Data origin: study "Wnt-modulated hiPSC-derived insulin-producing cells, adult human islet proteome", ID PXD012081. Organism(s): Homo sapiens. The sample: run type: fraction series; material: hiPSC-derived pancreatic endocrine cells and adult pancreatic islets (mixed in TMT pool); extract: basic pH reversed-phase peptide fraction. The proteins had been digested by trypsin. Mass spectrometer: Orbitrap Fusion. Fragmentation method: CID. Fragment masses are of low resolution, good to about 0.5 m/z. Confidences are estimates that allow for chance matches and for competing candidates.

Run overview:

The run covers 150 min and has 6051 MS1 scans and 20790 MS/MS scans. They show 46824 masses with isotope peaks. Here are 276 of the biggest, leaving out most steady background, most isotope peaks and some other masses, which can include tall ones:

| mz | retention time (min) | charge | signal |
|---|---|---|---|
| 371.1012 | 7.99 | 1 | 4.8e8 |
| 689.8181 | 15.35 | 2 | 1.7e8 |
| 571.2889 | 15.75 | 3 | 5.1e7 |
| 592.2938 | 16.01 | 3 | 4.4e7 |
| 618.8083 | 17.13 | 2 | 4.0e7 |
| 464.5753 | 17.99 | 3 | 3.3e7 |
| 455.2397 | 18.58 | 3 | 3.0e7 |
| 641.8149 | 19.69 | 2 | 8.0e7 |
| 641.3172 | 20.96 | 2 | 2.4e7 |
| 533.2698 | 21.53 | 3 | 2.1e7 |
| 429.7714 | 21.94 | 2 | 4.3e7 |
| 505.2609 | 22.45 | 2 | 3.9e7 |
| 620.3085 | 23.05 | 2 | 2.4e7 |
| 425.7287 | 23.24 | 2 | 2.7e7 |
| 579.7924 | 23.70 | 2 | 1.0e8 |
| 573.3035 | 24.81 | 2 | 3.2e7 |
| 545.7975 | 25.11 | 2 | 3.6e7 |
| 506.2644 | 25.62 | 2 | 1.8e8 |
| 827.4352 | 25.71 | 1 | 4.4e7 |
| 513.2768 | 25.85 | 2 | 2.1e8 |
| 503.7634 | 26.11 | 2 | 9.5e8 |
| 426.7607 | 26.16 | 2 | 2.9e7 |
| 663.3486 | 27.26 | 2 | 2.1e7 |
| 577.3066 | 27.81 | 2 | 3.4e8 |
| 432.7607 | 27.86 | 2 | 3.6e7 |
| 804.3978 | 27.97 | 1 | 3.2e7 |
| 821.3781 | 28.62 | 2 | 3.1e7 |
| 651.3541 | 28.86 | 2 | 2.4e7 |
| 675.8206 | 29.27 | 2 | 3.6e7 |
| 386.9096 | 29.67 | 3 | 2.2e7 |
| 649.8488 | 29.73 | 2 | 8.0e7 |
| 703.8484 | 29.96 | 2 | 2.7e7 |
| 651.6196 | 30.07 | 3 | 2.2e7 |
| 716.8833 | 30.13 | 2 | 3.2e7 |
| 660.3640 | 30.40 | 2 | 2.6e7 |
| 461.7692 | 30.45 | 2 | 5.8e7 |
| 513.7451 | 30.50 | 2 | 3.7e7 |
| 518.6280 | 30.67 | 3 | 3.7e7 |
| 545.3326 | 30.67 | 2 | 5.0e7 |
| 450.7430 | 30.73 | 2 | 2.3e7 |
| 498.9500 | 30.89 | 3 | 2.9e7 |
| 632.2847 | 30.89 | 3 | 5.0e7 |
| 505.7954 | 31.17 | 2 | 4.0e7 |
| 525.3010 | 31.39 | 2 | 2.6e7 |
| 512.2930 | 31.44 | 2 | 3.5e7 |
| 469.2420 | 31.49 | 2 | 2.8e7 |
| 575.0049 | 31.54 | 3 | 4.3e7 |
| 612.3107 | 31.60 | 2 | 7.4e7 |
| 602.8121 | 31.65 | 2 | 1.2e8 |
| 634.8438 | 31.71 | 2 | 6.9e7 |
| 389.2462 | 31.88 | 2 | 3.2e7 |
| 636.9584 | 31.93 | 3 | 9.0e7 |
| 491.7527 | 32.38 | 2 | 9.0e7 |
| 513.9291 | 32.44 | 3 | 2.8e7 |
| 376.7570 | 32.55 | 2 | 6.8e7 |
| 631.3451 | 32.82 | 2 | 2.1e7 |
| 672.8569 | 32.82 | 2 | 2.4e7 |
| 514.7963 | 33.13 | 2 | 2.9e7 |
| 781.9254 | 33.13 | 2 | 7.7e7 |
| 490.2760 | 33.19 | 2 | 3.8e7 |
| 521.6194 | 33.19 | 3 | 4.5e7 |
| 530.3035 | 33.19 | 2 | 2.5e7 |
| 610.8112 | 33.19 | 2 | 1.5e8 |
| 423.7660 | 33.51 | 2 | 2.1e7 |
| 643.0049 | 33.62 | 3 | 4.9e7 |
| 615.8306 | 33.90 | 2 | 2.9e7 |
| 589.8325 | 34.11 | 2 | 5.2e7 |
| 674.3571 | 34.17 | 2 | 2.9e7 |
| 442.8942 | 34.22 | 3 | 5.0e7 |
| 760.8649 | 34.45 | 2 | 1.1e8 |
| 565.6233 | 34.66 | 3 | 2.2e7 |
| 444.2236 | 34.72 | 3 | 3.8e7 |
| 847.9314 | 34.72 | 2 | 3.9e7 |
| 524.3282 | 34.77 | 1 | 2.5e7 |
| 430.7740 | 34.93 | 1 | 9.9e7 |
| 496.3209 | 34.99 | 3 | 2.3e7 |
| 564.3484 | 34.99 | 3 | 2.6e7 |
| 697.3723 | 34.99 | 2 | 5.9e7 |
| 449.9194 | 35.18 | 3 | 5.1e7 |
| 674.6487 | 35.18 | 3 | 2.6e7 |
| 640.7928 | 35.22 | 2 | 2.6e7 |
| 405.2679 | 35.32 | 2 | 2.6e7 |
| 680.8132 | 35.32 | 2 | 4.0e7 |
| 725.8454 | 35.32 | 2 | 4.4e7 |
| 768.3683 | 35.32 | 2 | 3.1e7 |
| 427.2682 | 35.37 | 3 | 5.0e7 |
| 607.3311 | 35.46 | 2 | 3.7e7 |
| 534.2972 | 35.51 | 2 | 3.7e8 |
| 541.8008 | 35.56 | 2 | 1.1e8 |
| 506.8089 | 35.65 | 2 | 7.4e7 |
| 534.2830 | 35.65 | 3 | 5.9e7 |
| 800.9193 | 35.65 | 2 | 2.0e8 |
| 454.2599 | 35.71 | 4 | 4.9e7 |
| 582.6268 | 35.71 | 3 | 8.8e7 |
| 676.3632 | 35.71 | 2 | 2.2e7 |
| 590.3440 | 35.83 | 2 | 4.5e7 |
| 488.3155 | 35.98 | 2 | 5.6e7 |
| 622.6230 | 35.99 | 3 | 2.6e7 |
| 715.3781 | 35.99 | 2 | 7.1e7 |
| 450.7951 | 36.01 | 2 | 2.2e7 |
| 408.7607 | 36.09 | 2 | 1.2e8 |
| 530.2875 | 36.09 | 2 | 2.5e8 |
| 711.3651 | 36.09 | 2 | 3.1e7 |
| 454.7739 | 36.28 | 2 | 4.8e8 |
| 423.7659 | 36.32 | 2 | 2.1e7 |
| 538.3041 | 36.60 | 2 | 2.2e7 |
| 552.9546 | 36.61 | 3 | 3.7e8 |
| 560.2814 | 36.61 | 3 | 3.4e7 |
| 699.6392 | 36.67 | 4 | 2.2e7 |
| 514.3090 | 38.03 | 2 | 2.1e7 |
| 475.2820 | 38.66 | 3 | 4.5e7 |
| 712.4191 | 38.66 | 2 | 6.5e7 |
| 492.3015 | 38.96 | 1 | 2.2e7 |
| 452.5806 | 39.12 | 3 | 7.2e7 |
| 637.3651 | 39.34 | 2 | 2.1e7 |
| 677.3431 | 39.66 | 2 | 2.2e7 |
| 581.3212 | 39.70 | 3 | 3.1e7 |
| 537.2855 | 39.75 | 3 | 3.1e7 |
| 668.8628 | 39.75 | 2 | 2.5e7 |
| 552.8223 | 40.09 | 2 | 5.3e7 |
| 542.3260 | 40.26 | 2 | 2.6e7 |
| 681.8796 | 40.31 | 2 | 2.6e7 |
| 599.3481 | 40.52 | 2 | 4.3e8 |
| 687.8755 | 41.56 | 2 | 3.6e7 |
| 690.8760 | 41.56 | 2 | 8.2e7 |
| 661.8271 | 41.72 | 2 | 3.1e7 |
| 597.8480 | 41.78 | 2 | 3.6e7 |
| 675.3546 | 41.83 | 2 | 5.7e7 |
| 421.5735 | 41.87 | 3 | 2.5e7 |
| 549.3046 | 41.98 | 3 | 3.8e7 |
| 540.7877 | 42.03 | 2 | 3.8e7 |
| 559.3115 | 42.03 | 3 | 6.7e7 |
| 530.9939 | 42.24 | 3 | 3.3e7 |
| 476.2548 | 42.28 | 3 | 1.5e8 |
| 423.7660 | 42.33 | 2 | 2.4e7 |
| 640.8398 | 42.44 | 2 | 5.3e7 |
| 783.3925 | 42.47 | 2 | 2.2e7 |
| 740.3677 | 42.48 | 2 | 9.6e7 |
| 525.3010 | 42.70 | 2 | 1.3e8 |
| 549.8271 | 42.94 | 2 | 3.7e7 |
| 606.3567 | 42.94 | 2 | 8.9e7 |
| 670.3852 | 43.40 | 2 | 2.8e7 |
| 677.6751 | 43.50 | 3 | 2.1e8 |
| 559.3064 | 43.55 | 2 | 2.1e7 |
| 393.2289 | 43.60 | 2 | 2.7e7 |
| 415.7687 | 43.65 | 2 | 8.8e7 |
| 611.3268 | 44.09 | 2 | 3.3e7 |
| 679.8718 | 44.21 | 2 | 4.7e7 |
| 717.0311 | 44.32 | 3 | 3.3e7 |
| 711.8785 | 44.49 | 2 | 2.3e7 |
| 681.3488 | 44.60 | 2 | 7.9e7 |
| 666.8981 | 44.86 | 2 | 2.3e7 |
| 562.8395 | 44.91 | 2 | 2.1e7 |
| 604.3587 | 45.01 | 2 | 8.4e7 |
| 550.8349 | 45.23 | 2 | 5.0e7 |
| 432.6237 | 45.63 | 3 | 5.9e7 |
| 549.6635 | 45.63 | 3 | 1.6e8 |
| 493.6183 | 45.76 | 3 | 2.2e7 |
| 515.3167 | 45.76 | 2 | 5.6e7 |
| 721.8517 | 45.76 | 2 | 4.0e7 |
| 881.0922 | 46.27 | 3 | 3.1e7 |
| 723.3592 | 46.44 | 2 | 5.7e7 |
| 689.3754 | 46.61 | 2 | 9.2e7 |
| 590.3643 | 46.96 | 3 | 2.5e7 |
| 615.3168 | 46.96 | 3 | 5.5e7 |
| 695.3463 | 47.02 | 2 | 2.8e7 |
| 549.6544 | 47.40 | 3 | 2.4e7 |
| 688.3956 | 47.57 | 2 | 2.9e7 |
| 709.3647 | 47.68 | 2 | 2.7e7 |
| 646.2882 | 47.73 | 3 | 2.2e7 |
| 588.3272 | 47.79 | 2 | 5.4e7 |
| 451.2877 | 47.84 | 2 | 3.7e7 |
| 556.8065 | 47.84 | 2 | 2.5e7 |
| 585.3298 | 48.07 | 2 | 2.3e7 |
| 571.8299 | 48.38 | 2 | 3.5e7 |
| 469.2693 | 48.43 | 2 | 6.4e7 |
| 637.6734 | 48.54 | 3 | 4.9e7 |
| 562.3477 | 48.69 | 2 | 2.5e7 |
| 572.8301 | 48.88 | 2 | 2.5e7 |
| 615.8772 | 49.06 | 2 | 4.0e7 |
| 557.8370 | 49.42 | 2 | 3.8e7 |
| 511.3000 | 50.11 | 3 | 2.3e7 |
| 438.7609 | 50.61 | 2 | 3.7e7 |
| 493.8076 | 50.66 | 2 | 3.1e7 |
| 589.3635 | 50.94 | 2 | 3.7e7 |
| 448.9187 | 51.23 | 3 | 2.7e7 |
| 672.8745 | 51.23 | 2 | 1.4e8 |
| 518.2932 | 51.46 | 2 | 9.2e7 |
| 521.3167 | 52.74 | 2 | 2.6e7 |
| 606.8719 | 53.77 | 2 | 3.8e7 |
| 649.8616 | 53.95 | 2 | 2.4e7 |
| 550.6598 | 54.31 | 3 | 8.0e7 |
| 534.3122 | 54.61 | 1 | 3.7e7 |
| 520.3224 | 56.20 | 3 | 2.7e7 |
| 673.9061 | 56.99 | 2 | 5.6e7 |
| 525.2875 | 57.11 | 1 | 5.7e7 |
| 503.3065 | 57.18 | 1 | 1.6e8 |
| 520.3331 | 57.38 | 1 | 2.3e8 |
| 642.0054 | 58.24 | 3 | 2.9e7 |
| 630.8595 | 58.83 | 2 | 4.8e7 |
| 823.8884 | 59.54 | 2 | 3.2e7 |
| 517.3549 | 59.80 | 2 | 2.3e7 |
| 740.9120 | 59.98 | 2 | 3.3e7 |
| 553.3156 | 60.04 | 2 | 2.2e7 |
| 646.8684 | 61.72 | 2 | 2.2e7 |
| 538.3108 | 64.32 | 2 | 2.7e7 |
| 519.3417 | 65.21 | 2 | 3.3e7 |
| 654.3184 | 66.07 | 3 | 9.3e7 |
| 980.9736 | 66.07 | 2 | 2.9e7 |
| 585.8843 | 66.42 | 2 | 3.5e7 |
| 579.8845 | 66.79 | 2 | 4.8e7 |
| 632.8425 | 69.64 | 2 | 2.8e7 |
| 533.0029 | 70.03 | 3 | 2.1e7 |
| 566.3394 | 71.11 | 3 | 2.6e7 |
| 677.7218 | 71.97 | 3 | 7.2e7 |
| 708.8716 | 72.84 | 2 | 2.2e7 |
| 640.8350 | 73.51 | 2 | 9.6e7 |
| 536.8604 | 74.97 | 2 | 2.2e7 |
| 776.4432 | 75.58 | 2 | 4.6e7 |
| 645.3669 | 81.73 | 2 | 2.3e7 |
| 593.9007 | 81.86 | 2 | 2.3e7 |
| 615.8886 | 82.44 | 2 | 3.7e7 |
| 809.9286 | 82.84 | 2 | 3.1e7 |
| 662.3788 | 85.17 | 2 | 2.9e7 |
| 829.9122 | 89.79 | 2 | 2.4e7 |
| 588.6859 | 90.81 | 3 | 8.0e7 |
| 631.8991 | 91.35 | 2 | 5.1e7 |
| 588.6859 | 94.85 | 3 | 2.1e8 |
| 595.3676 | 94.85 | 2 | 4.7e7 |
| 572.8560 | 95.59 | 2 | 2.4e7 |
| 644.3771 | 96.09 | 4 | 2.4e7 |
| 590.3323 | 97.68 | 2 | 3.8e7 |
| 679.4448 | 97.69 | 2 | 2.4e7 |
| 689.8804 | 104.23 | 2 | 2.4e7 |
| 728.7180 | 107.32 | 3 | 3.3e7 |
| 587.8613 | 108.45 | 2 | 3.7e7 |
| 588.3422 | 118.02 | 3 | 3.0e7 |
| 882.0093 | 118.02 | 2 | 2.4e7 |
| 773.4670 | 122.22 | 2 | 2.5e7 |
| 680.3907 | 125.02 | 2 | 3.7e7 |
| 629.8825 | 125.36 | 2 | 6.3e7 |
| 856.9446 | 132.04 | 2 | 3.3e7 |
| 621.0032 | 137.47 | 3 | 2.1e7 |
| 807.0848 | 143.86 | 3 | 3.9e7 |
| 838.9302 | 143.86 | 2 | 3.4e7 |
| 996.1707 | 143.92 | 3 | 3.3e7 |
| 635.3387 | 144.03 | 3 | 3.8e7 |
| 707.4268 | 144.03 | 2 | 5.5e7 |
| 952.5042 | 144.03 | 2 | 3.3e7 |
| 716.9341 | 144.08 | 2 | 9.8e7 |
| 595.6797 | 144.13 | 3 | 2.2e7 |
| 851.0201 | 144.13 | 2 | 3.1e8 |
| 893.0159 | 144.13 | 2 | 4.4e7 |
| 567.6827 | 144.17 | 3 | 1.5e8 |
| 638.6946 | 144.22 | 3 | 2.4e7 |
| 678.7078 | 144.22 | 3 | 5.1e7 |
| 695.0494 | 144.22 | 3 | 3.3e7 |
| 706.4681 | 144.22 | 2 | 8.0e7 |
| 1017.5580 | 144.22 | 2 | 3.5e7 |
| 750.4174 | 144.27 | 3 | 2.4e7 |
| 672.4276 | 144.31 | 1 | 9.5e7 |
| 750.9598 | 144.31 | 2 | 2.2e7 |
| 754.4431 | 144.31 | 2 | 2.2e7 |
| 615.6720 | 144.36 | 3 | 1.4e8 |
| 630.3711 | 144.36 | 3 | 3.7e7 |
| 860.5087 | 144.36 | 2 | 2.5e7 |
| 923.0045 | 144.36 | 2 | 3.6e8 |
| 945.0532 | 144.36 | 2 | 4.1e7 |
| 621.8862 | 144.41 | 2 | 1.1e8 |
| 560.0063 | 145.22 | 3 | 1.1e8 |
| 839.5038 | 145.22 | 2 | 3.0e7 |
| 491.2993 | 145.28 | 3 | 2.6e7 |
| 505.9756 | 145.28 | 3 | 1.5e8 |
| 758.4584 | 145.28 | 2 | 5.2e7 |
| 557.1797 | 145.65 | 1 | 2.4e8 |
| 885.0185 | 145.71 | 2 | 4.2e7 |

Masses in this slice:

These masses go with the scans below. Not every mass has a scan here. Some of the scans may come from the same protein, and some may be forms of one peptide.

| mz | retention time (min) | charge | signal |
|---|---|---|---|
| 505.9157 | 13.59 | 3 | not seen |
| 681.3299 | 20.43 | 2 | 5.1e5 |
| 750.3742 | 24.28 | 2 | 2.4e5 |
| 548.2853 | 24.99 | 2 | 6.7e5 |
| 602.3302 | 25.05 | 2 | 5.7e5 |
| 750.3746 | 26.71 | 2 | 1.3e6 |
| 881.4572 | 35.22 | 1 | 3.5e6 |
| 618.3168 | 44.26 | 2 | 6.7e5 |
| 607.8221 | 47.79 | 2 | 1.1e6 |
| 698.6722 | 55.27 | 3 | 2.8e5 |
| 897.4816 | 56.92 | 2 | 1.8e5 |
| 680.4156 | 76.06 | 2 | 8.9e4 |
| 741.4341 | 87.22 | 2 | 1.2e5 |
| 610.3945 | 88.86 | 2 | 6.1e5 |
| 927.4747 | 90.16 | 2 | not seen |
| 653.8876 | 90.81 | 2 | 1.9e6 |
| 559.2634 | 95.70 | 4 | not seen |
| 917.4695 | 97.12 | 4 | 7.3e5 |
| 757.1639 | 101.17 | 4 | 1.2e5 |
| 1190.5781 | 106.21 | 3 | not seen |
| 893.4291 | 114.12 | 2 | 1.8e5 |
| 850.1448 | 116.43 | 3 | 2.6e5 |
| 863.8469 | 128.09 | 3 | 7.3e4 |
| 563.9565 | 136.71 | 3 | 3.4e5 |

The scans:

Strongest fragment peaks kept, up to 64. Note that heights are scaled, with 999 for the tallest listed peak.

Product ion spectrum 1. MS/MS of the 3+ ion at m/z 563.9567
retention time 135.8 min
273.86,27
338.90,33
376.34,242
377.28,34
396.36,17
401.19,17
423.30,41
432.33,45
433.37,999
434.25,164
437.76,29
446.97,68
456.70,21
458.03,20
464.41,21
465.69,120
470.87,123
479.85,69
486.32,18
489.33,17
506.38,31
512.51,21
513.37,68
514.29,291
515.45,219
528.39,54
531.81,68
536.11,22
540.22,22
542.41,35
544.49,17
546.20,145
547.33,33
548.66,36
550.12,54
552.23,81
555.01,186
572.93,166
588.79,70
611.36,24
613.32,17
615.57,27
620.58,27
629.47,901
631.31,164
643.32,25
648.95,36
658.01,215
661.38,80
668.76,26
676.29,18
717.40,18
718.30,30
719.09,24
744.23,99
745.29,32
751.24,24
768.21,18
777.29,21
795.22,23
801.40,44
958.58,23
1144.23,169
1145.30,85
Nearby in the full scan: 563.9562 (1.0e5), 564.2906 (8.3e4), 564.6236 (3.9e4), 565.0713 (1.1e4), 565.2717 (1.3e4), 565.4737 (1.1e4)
Rank 1: no confident match

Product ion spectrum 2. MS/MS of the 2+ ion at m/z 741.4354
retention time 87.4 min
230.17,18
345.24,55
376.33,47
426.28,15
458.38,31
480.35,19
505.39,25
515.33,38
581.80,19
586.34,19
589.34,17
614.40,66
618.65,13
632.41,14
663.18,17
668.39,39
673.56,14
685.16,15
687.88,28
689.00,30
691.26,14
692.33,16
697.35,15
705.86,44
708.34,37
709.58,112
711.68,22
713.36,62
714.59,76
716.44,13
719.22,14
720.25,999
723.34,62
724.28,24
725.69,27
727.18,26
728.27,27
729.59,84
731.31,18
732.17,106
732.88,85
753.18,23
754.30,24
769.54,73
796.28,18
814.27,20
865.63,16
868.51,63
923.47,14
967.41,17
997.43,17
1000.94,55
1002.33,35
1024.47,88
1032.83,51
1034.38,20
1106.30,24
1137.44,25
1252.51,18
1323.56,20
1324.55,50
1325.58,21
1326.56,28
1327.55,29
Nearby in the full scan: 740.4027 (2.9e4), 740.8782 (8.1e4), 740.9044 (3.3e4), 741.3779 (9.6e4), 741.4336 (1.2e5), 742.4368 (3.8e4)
Rank 1: (+229.16)-DIGVVTYEK(+229.16) 99%
Matched peaks: 345.24 b1, 376.33 y1, 458.38 b2, 505.39 y2, 515.33 b3, 614.40 b4, 668.39 y3, 713.36 b5, 732.17 parent-H2O^2, 769.54 y4, 868.51 y5, 1024.47 y7

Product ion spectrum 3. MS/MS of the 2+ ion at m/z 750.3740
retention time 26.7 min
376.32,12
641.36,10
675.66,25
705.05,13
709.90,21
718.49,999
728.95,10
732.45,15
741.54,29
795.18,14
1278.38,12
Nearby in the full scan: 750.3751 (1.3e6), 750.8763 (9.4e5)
Rank 1: (+229.16)-AM(+15.99)QEC(+57.02)MQK(+229.16) 85%
Matched peaks: none

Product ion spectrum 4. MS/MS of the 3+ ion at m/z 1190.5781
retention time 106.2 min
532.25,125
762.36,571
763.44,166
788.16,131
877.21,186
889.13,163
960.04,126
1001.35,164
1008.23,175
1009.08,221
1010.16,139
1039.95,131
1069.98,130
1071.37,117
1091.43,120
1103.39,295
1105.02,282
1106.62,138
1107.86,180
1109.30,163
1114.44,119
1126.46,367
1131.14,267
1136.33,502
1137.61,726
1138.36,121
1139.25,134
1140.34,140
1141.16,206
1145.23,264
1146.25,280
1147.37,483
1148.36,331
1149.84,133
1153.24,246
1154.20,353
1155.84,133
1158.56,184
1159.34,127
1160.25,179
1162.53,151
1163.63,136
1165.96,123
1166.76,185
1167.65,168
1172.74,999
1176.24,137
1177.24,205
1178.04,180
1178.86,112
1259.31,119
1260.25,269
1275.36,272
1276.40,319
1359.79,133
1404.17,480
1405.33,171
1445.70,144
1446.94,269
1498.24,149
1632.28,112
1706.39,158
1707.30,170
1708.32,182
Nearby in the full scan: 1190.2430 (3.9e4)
Rank 1: (+229.16)-STNQQTATDVSTSSNIEESVNHMDGESLK(+229.16) picked at isotope +2 90%
Matched peaks: 532.25 b3, 762.36 y5, 763.44 y5 iso1, 788.16 b5, 877.21 y6, 889.13 b6, 1008.23 y7, 1103.39 y18^2, 1145.23 y8, 1147.37 y19^2, 1176.24 b9, 1259.31 y9, 1275.36 b10, 1445.70 y11 or y25-H2O^2

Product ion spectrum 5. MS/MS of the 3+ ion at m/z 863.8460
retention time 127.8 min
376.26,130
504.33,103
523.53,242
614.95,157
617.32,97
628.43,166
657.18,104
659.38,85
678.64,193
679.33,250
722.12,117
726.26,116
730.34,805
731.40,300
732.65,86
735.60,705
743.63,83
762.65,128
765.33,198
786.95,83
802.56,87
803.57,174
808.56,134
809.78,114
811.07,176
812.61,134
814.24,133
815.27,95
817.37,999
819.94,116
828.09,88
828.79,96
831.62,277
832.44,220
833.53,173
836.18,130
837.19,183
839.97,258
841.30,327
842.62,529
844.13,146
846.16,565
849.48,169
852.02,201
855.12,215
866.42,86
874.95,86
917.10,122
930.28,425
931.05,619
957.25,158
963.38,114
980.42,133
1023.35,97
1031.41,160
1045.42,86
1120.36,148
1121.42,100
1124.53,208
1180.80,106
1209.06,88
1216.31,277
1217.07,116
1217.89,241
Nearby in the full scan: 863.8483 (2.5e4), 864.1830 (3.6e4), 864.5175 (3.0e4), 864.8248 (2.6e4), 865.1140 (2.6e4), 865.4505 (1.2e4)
Rank 1: (+229.16)-ISNSGK(+229.16)PLTIYVQPEQK(+229.16) 99%
Matched peaks: 376.26 y1, 504.33 y2, 523.53 b6^2, 617.32 y8^2, 628.43 b8^2, 730.34 y4, 731.40 y4 iso1, 735.60 b10^2, 817.37 b11^2, 931.05 b13^2, 980.42 y13^2

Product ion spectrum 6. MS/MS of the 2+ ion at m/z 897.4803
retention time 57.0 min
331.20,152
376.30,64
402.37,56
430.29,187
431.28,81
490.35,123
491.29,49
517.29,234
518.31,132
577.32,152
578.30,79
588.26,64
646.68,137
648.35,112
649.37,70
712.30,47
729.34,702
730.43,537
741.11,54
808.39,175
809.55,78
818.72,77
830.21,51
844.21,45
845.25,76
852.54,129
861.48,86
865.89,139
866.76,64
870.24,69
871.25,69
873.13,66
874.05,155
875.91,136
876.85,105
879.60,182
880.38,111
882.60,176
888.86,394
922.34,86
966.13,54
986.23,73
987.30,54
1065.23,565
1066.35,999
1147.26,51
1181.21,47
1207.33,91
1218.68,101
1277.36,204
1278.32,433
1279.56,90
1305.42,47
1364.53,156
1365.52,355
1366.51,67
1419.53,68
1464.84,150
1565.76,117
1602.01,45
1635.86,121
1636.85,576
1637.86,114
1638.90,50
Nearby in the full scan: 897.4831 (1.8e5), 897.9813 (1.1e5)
Rank 1: (+229.16)-TVSPDGSLC(+57.02)ASGGK(+229.16) 99%
Matched peaks: 331.20 b1, 376.30 y1, 402.37 a2, 430.29 b2, 490.35 y3, 491.29 y3 iso1, 517.29 b3, 577.32 y4, 648.35 y5, 712.30 b5-NH3, 729.34 b5, 808.39 y6, 809.55 y6 iso1, 888.86 parent-H2O^2, 1364.53 y12

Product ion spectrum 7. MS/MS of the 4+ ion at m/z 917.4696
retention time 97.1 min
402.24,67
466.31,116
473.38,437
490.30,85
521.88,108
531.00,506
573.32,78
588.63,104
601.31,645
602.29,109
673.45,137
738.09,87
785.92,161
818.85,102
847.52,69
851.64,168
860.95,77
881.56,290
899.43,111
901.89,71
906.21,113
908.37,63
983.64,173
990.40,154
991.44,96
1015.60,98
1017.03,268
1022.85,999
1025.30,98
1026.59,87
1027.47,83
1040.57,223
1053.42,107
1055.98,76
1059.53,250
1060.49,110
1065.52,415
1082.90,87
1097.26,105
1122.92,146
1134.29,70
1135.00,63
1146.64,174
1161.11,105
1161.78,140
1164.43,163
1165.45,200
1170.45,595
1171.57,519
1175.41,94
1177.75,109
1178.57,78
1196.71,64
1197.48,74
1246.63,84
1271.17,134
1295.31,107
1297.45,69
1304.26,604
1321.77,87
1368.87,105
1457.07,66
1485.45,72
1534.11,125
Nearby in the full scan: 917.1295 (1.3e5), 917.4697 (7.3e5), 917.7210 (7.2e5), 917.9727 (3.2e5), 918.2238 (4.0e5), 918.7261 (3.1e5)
Rank 1: (+229.16)-ATAQPPTETGESSQAEENIEAVDETK(+229.16)PK(+229.16) + a sodium ion in place of a proton (+21.982 Da) (site open) 90%
Matched peaks: 402.24 b2, 466.31 y4^2, 473.38 y2 or b3, 531.00 y5^2, 573.32 a4, 588.63 y6^2, 601.31 b4, 602.29 b4 iso1, 673.45 y8^2, 738.09 y9^2, 851.64 y11^2, 881.56 y20^3, 908.37 b16^2, 983.64 b17^2, 1022.85 y24^3, 1040.57 b18^2, 1065.52 y25^3, 1097.26 b19^2, 1135.00 y16^2, 1161.78 b20^2, 1197.48 b21^2, 1246.63 b22^2, 1271.17 y19^2, 1295.31 b23-H2O^2, 1304.26 b23^2, 1321.77 y20^2, 1368.87 b24^2, 1457.07 y9-H2O, 1485.45 y23^2, 1534.11 y24^2

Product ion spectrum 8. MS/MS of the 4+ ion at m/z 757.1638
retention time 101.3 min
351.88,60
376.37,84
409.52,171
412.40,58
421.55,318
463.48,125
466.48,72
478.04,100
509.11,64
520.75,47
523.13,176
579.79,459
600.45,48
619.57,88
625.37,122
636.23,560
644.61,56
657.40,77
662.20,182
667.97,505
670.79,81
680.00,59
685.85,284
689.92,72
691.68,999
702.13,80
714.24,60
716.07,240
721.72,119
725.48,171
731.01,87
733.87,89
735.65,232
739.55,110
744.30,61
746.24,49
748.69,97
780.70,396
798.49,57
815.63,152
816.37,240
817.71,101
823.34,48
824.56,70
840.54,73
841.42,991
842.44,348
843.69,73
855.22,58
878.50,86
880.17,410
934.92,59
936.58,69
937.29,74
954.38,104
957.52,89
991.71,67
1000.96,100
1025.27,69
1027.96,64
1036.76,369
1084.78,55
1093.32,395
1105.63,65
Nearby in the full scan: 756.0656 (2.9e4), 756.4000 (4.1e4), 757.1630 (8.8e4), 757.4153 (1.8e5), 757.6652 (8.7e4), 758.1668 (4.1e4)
Rank 1: (+229.16)-K(+229.16)DDGGIIIC(+57.02)EAQNQALPSGHSK(+229.16) 99%
Matched peaks: 351.88 b2^2, 376.37 y1, 409.52 b3^2, 421.55 y6^2, 463.48 y2, 478.04 y7^2, 523.13 b6^2, 579.79 b7^2, 600.45 y3, 636.23 b8^2, 657.40 y4, 716.07 b9^2, 733.87 y12^2, 744.30 y5, 780.70 b10^2, 798.49 y13^2, 816.37 b11^2, 823.34 y6-H2O, 841.42 y6, 842.44 y6 iso1, 878.50 y14^2, 880.17 b12^2, 934.92 y15^2, 936.58 y7-H2O, 954.38 y7, 991.71 y16^2, 1000.96 b14^2, 1036.76 b15^2, 1093.32 b16^2

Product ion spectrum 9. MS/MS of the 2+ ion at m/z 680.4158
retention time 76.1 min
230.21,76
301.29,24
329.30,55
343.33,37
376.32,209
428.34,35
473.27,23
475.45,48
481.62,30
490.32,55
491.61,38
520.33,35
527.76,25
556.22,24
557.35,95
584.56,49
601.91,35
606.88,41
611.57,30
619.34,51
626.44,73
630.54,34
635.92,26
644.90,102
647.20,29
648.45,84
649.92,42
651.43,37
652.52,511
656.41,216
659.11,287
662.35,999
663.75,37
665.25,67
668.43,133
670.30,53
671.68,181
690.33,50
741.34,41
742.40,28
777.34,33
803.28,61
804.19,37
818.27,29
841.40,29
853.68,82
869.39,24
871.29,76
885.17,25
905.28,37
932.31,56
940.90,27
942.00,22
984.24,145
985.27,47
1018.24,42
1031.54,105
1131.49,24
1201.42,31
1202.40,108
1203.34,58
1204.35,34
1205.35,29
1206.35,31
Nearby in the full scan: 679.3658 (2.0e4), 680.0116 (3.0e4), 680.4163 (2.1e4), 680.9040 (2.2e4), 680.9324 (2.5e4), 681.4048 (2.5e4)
Rank 1: (+229.16)-VVELAQDK(+229.16) 95%
Matched peaks: 301.29 a1, 329.30 b1, 376.32 y1, 428.34 b2, 473.27 y2-H2O, 557.35 b3, 619.34 y3, 652.52 b4-H2O, 670.30 b4, 671.68 parent-H2O^2, 690.33 y4, 741.34 b5, 869.39 b6, 984.24 b7, 985.27 b7 iso1, 1031.54 y7

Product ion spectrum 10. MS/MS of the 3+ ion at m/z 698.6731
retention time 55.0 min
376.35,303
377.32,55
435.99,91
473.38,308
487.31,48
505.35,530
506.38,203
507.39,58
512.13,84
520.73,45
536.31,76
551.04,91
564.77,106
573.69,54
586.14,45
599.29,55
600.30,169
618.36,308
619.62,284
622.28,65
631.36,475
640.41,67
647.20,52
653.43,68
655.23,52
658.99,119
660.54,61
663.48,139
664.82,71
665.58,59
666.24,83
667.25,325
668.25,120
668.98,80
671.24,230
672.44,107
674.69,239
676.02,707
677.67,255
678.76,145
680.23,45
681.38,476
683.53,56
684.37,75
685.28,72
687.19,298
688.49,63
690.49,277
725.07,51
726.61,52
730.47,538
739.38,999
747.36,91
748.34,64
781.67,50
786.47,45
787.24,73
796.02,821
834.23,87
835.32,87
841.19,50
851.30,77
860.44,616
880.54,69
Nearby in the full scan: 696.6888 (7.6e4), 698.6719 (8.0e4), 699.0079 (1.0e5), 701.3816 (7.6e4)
Rank 1: (+229.16)-SHWDDSTSDSELEK(+229.16) 99%
Matched peaks: 376.35 y1, 377.32 y1 iso1, 435.99 b5^2, 487.31 y2-H2O, 505.35 y2, 506.38 y2 iso1, 618.36 y3, 640.41 b3, 674.69 b10^2, 747.36 y4

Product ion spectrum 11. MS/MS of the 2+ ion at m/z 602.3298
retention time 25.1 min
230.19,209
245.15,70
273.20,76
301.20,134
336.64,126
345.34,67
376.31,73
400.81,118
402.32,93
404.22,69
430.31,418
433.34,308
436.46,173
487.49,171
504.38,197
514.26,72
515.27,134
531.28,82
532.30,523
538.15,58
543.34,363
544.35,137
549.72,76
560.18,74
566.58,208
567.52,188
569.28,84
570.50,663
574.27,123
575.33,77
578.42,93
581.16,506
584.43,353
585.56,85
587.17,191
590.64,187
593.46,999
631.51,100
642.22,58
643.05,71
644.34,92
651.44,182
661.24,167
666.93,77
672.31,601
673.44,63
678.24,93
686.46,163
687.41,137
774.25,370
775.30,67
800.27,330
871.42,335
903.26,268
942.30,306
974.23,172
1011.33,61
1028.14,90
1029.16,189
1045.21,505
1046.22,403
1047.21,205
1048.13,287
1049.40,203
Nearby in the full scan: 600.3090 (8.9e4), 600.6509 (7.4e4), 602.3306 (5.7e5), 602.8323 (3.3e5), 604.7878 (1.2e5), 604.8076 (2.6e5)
Rank 1: (+229.16)-AEIEQAASR 99%
Matched peaks: 245.15 y2-NH3, 273.20 a1, 301.20 b1, 402.32 a2, 404.22 y4, 430.31 b2, 514.26 y5-H2O, 515.27 a3, 532.30 y5, 543.34 b3, 544.35 b3 iso1, 593.46 parent-H2O^2, 643.05 y6-H2O, 661.24 y6, 672.31 b4, 673.44 b4 iso1, 774.25 y7, 775.30 y7 iso1, 800.27 b5, 871.42 b6, 903.26 y8, 942.30 b7, 1011.33 b8-H2O

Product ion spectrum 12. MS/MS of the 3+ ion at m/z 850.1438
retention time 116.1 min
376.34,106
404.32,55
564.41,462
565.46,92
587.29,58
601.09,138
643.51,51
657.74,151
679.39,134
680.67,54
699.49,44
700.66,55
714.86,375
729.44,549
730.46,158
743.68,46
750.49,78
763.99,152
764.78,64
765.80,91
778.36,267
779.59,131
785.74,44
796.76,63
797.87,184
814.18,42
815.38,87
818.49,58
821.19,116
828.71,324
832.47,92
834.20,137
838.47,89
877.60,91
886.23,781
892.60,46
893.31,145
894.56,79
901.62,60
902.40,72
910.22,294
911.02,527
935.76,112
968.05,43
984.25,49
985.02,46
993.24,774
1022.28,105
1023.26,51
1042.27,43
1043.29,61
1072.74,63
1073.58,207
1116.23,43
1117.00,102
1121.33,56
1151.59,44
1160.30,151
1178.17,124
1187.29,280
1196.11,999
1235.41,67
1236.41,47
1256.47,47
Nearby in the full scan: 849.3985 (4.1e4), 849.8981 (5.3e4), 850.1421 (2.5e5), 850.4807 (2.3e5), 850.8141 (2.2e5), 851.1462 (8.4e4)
Rank 1: (+229.16)-SSPLDNK(+229.16)LNVEDVDSTK(+229.16) 99%
Matched peaks: 376.34 y1, 404.32 b2, 564.41 y3, 565.46 y3 iso1, 601.09 b7^2, 657.74 b8^2, 679.39 y4, 714.86 b9^2, 729.44 b5, 730.46 b5 iso1, 763.99 b10^2, 778.36 y5, 815.38 a6, 828.71 b11^2, 886.23 b12^2, 893.31 y6, 935.76 b13^2, 968.05 y13^2, 993.24 b14^2, 1022.28 y7, 1023.26 y7 iso1, 1073.58 y15^2, 1117.00 y16^2

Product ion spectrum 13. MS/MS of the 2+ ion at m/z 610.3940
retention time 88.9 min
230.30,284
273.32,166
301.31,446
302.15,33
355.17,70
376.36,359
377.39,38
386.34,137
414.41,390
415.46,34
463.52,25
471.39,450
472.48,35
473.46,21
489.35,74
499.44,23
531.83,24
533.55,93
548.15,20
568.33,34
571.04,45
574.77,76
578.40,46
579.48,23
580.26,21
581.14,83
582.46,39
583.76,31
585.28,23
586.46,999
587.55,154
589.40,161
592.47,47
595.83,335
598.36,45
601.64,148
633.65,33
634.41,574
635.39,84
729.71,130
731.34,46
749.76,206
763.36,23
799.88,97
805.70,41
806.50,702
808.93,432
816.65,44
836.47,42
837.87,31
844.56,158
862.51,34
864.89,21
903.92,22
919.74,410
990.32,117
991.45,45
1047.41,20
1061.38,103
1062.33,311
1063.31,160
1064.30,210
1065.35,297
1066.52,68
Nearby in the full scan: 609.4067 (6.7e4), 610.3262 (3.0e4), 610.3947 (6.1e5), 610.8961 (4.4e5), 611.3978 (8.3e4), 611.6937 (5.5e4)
Rank 1: (+229.16)-AIGYPLK(+229.16) 99%
Matched peaks: 273.32 a1, 301.31 b1, 376.36 y1, 377.39 y1 iso1, 386.34 a2, 414.41 b2, 415.46 b2 iso1, 471.39 b3, 489.35 y2, 586.46 y3, 587.55 y3 iso1, 601.64 parent-H2O^2, 634.41 b4, 635.39 b4 iso1, 806.50 y5, 844.56 b6, 919.74 y6

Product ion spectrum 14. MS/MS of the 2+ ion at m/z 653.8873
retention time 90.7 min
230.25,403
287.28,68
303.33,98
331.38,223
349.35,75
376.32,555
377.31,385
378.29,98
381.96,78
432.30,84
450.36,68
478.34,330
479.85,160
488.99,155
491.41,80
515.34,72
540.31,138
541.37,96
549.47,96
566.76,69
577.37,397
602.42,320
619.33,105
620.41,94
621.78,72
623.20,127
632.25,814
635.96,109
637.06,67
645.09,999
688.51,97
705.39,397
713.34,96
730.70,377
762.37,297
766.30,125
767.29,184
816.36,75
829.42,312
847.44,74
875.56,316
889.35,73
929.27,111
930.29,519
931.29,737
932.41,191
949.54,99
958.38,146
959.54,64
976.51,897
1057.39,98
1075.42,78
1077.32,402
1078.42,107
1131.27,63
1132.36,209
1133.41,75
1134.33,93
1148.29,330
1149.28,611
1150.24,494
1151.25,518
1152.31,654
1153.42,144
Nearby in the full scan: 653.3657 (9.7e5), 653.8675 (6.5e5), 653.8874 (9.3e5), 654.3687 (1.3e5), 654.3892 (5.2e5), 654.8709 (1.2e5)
Rank 1: (+229.16)-TFVQGLTVGR 99%
Matched peaks: 303.33 a1, 331.38 y3 or b1, 432.30 y4, 450.36 a2, 478.34 b2, 488.99 y9^2, 549.47 a3, 577.37 b3, 602.42 y6, 645.09 parent-H2O^2, 688.51 b4-NH3, 705.39 b4, 713.34 y7-NH3, 730.70 y7, 762.37 b5, 829.42 y8, 847.44 a6, 875.56 b6, 976.51 y9, 1075.42 b8

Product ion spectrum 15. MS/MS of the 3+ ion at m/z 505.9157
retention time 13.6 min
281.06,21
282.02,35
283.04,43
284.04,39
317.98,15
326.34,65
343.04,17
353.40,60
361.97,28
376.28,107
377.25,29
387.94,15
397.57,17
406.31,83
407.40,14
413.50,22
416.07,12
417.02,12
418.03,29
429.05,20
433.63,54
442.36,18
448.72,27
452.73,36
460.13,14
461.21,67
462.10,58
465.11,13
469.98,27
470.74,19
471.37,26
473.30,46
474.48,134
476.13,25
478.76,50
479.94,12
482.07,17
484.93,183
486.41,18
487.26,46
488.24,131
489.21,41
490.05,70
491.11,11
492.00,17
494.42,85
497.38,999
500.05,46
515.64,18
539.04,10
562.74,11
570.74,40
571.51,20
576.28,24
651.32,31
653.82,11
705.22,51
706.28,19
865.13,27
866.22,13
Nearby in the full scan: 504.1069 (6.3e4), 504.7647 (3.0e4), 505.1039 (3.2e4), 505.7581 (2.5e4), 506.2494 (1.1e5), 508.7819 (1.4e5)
Rank 1: (+229.16)-AM(+15.99)QEC(+57.02)M(+15.99)QK(+229.16) 90%
Matched peaks: 376.28 y1, 377.25 y1 iso1, 406.31 y4^2, 487.26 y2-NH3, 497.38 b6-H2O^2, 570.74 b7^2, 576.28 b3, 651.32 y3, 705.22 b4, 706.28 b4 iso1

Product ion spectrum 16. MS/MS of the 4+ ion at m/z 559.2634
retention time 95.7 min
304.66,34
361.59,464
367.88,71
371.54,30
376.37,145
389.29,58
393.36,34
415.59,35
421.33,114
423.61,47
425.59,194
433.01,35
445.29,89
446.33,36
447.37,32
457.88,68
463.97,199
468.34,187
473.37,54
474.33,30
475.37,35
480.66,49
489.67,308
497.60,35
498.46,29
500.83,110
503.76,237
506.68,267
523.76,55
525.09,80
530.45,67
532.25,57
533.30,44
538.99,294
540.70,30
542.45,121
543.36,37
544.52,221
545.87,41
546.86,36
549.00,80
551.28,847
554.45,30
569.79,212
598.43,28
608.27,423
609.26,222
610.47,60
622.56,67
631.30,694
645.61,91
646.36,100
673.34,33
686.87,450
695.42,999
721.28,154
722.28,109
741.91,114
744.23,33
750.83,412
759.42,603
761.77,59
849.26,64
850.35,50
Rank 1: no reliable match

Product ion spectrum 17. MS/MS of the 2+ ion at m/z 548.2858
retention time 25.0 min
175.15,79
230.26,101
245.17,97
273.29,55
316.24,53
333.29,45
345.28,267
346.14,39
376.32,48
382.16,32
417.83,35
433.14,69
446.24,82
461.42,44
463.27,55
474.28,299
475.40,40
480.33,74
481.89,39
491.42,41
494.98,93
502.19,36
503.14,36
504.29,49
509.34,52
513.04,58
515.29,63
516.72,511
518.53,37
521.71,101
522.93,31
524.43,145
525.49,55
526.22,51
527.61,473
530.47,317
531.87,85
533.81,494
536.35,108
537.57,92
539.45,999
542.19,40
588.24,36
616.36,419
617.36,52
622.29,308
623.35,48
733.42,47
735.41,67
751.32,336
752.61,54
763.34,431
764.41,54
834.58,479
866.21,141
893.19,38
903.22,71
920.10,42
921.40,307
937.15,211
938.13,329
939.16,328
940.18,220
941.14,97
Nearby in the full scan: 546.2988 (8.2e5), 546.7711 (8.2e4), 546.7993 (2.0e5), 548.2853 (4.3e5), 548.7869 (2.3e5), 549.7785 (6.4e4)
Rank 1: (+229.16)-DEAAFASR 99%
Matched peaks: 175.15 y1, 245.17 y2-NH3, 316.24 y3-NH3, 333.29 y3, 345.28 b1, 376.32 y7^2, 446.24 a2, 463.27 y4-NH3, 474.28 b2, 475.40 b2 iso1, 480.33 y4, 539.45 parent-H2O^2, 616.36 b4, 617.36 b4 iso1, 622.29 y6, 623.35 y6 iso1, 733.42 y7-H2O, 735.41 a5, 751.32 y7, 763.34 b5, 764.41 b5 iso1, 921.40 b7

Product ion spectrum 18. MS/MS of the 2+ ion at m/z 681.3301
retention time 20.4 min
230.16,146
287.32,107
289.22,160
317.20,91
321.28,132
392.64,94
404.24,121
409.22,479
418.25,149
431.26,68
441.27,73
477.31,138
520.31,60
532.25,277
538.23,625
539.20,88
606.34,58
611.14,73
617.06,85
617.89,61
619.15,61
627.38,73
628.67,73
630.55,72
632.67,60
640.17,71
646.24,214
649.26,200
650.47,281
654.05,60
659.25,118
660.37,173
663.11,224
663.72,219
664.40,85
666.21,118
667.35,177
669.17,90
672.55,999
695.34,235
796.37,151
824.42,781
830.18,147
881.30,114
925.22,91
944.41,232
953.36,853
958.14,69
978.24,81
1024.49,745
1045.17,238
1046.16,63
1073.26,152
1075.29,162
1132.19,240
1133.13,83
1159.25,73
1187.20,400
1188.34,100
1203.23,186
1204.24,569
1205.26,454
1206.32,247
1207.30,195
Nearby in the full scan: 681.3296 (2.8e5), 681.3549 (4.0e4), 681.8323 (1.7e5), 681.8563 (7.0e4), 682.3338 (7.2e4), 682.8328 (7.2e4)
Rank 1: (+229.16)-SSQYEEAYR 99%
Matched peaks: 289.22 a1, 317.20 b1, 404.24 b2, 409.22 y3, 520.31 y4-H2O, 532.25 b3, 538.23 y4, 539.20 y4 iso1, 649.26 y5-H2O, 667.35 y5, 672.55 parent-H2O^2, 695.34 b4, 796.37 a5, 824.42 b5, 953.36 b6, 1024.49 b7

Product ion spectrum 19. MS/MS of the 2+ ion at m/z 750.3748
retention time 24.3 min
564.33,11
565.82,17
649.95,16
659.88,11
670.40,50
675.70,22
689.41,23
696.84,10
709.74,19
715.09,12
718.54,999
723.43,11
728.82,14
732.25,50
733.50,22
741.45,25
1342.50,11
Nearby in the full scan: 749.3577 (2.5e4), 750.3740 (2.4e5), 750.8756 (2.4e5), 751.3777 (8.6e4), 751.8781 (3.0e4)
Rank 1: (+229.16)-AMQEC(+57.02)M(+15.99)QK(+229.16) 55%
Matched peaks: 689.41 b4, 741.45 parent-H2O^2

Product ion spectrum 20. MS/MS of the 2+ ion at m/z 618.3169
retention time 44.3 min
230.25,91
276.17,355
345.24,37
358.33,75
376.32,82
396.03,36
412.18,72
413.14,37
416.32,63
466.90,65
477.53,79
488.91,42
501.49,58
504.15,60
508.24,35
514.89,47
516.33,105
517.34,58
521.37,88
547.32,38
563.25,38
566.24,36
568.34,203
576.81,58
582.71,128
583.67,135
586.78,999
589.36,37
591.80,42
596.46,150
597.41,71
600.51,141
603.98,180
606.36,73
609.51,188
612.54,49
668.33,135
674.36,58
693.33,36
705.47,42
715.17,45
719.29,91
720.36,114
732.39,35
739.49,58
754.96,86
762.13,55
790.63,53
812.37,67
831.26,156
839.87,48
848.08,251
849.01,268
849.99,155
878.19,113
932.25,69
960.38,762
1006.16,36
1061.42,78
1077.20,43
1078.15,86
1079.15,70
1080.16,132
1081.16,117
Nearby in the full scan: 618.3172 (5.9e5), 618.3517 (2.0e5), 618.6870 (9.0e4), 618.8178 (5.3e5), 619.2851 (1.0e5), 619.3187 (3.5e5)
Rank 1: (+229.16)-QYFYETR 99%
Matched peaks: 276.17 y2, 504.15 b2-NH3, 521.37 b2, 568.34 y4, 609.51 parent-H2O^2, 668.33 b3, 715.17 y5, 831.26 b4, 878.19 y6, 960.38 b5, 1061.42 b6

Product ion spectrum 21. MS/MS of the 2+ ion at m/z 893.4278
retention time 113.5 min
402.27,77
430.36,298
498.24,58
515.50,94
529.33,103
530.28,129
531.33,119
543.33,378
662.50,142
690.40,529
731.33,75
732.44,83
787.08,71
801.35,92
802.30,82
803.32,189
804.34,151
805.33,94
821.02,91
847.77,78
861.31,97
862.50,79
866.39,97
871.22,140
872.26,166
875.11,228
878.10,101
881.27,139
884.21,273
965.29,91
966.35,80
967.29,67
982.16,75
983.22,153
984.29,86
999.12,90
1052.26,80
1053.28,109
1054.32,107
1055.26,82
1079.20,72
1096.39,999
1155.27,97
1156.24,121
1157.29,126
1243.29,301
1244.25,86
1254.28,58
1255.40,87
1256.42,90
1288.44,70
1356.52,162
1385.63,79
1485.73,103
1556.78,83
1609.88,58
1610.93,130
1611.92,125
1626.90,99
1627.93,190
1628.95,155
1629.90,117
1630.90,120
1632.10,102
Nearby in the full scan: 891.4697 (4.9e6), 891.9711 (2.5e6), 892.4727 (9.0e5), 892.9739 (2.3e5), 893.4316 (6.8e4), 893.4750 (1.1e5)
Rank 1: (+229.16)-AEIFPPSGMEYC(+57.02)R 99%
Matched peaks: 402.27 a2, 430.36 b2, 498.24 y3, 515.50 a3, 543.33 b3, 662.50 a4, 690.40 b4, 866.39 b6-H2O, 982.16 y8-NH3, 1079.20 y9-NH3, 1096.39 y9, 1243.29 y10, 1244.25 y10 iso1, 1288.44 b10, 1356.52 y11, 1485.73 y12

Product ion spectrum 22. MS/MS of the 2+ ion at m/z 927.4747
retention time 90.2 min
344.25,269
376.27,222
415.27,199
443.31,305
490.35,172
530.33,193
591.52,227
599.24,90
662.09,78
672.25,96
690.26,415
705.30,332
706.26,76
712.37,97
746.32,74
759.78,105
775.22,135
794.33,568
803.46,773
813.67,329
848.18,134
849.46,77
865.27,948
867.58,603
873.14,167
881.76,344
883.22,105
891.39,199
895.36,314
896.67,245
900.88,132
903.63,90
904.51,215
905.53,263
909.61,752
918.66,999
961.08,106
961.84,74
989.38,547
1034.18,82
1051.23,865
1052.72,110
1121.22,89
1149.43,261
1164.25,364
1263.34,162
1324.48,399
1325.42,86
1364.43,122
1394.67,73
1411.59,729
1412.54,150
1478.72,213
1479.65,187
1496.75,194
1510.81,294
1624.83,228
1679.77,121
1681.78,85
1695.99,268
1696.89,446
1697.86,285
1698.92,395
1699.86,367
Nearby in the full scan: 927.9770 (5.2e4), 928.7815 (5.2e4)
Rank 1: (+229.16)-NVSC(+57.02)LWC(+57.02)NTNK(+229.16) 99%
Matched peaks: 344.25 b1, 376.27 y1, 415.27 a2, 443.31 b2, 490.35 y2, 530.33 b3, 591.52 y3, 662.09 a4, 672.25 b4-H2O, 690.26 b4, 705.30 y4, 803.46 b5, 865.27 y5, 918.66 parent-H2O^2, 989.38 b6, 1051.23 y6, 1149.43 b7, 1164.25 y7, 1263.34 b8, 1324.48 y8, 1325.42 y8 iso1, 1364.43 b9, 1394.67 y9-NH3, 1411.59 y9, 1412.54 y9 iso1, 1478.72 b10, 1479.65 b10 iso1, 1510.81 y10

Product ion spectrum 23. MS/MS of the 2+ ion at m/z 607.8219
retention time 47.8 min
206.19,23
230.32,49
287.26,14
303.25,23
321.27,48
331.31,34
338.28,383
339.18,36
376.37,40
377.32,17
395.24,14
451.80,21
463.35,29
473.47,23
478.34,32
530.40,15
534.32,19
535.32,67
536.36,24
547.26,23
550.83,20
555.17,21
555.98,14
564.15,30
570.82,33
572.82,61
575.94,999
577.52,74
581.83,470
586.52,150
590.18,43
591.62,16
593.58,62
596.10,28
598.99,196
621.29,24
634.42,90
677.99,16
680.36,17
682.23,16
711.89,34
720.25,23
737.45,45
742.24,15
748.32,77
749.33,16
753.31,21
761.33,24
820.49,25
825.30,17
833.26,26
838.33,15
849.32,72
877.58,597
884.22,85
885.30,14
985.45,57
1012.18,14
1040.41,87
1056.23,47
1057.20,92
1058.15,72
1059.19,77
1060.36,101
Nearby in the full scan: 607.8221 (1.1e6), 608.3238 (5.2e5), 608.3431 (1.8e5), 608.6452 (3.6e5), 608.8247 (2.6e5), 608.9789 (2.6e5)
Rank 1: (+229.16)-TFGVNEYR 99%
Matched peaks: 303.25 a1, 321.27 y2-NH3, 331.31 b1, 338.28 y2, 478.34 b2, 535.32 b3, 536.36 b3 iso1, 598.99 parent-H2O^2, 634.42 b4, 737.45 y6, 748.32 b5, 749.33 b5 iso1, 877.58 b6, 884.22 y7, 885.30 y7 iso1, 1040.41 b7

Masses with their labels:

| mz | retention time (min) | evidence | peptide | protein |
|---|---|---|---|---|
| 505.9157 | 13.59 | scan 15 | (+229.16)-AM(+15.99)QEC(+57.02)M(+15.99)QK(+229.16) | CHCHD4 |
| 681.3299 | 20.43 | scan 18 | (+229.16)-SSQYEEAYR | FLCN |
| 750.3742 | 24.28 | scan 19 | (+229.16)-AMQEC(+57.02)M(+15.99)QK(+229.16) (uncertain) | CHCHD4, if the peptide is right |
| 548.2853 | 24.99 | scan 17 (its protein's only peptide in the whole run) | (+229.16)-DEAAFASR | FHIP1A (rests on one peptide) |
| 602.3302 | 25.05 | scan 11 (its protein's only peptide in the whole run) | (+229.16)-AEIEQAASR | TXNDC11 (rests on one peptide) |
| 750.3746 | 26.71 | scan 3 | (+229.16)-AM(+15.99)QEC(+57.02)MQK(+229.16) | CHCHD4 |
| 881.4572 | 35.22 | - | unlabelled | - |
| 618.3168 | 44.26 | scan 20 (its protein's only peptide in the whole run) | (+229.16)-QYFYETR | NTF3 (rests on one peptide) |
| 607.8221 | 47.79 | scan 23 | (+229.16)-TFGVNEYR | TAF2 |
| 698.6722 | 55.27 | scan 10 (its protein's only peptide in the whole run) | (+229.16)-SHWDDSTSDSELEK(+229.16) | MAP1A (rests on one peptide) |
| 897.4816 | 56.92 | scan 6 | (+229.16)-TVSPDGSLC(+57.02)ASGGK(+229.16) | RACK1 |
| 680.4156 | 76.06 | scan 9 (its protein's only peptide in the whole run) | (+229.16)-VVELAQDK(+229.16) | RIN3 (rests on one peptide) |
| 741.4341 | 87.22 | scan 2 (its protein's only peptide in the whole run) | (+229.16)-DIGVVTYEK(+229.16) | HELB (rests on one peptide) |
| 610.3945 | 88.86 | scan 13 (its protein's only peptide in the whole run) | (+229.16)-AIGYPLK(+229.16) | MSANTD2 (rests on one peptide) |
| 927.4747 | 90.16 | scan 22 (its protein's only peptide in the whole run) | (+229.16)-NVSC(+57.02)LWC(+57.02)NTNK(+229.16) | PTTG1IP (rests on one peptide) |
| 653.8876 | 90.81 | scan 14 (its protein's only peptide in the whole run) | (+229.16)-TFVQGLTVGR | GPC6 (rests on one peptide) |
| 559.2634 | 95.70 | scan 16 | unlabelled | - |
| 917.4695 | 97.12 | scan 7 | (+229.16)-ATAQPPTETGESSQAEENIEAVDETK(+229.16)PK(+229.16) plus a sodium ion in place of a proton (+21.982 Da), site not determined | GAP43 |
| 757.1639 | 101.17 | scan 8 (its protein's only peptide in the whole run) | (+229.16)-K(+229.16)DDGGIIIC(+57.02)EAQNQALPSGHSK(+229.16) | CADM4 (rests on one peptide) |
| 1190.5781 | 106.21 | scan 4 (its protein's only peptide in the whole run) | (+229.16)-STNQQTATDVSTSSNIEESVNHMDGESLK(+229.16) picked at isotope +2 | MORC3 (rests on one peptide) |
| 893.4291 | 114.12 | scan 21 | (+229.16)-AEIFPPSGMEYC(+57.02)R | TRAPPC10 |
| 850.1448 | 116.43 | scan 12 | (+229.16)-SSPLDNK(+229.16)LNVEDVDSTK(+229.16) | SCG3 |
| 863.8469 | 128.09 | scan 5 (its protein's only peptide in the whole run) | (+229.16)-ISNSGK(+229.16)PLTIYVQPEQK(+229.16) | ENPEP (rests on one peptide) |
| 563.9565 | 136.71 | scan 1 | unlabelled | - |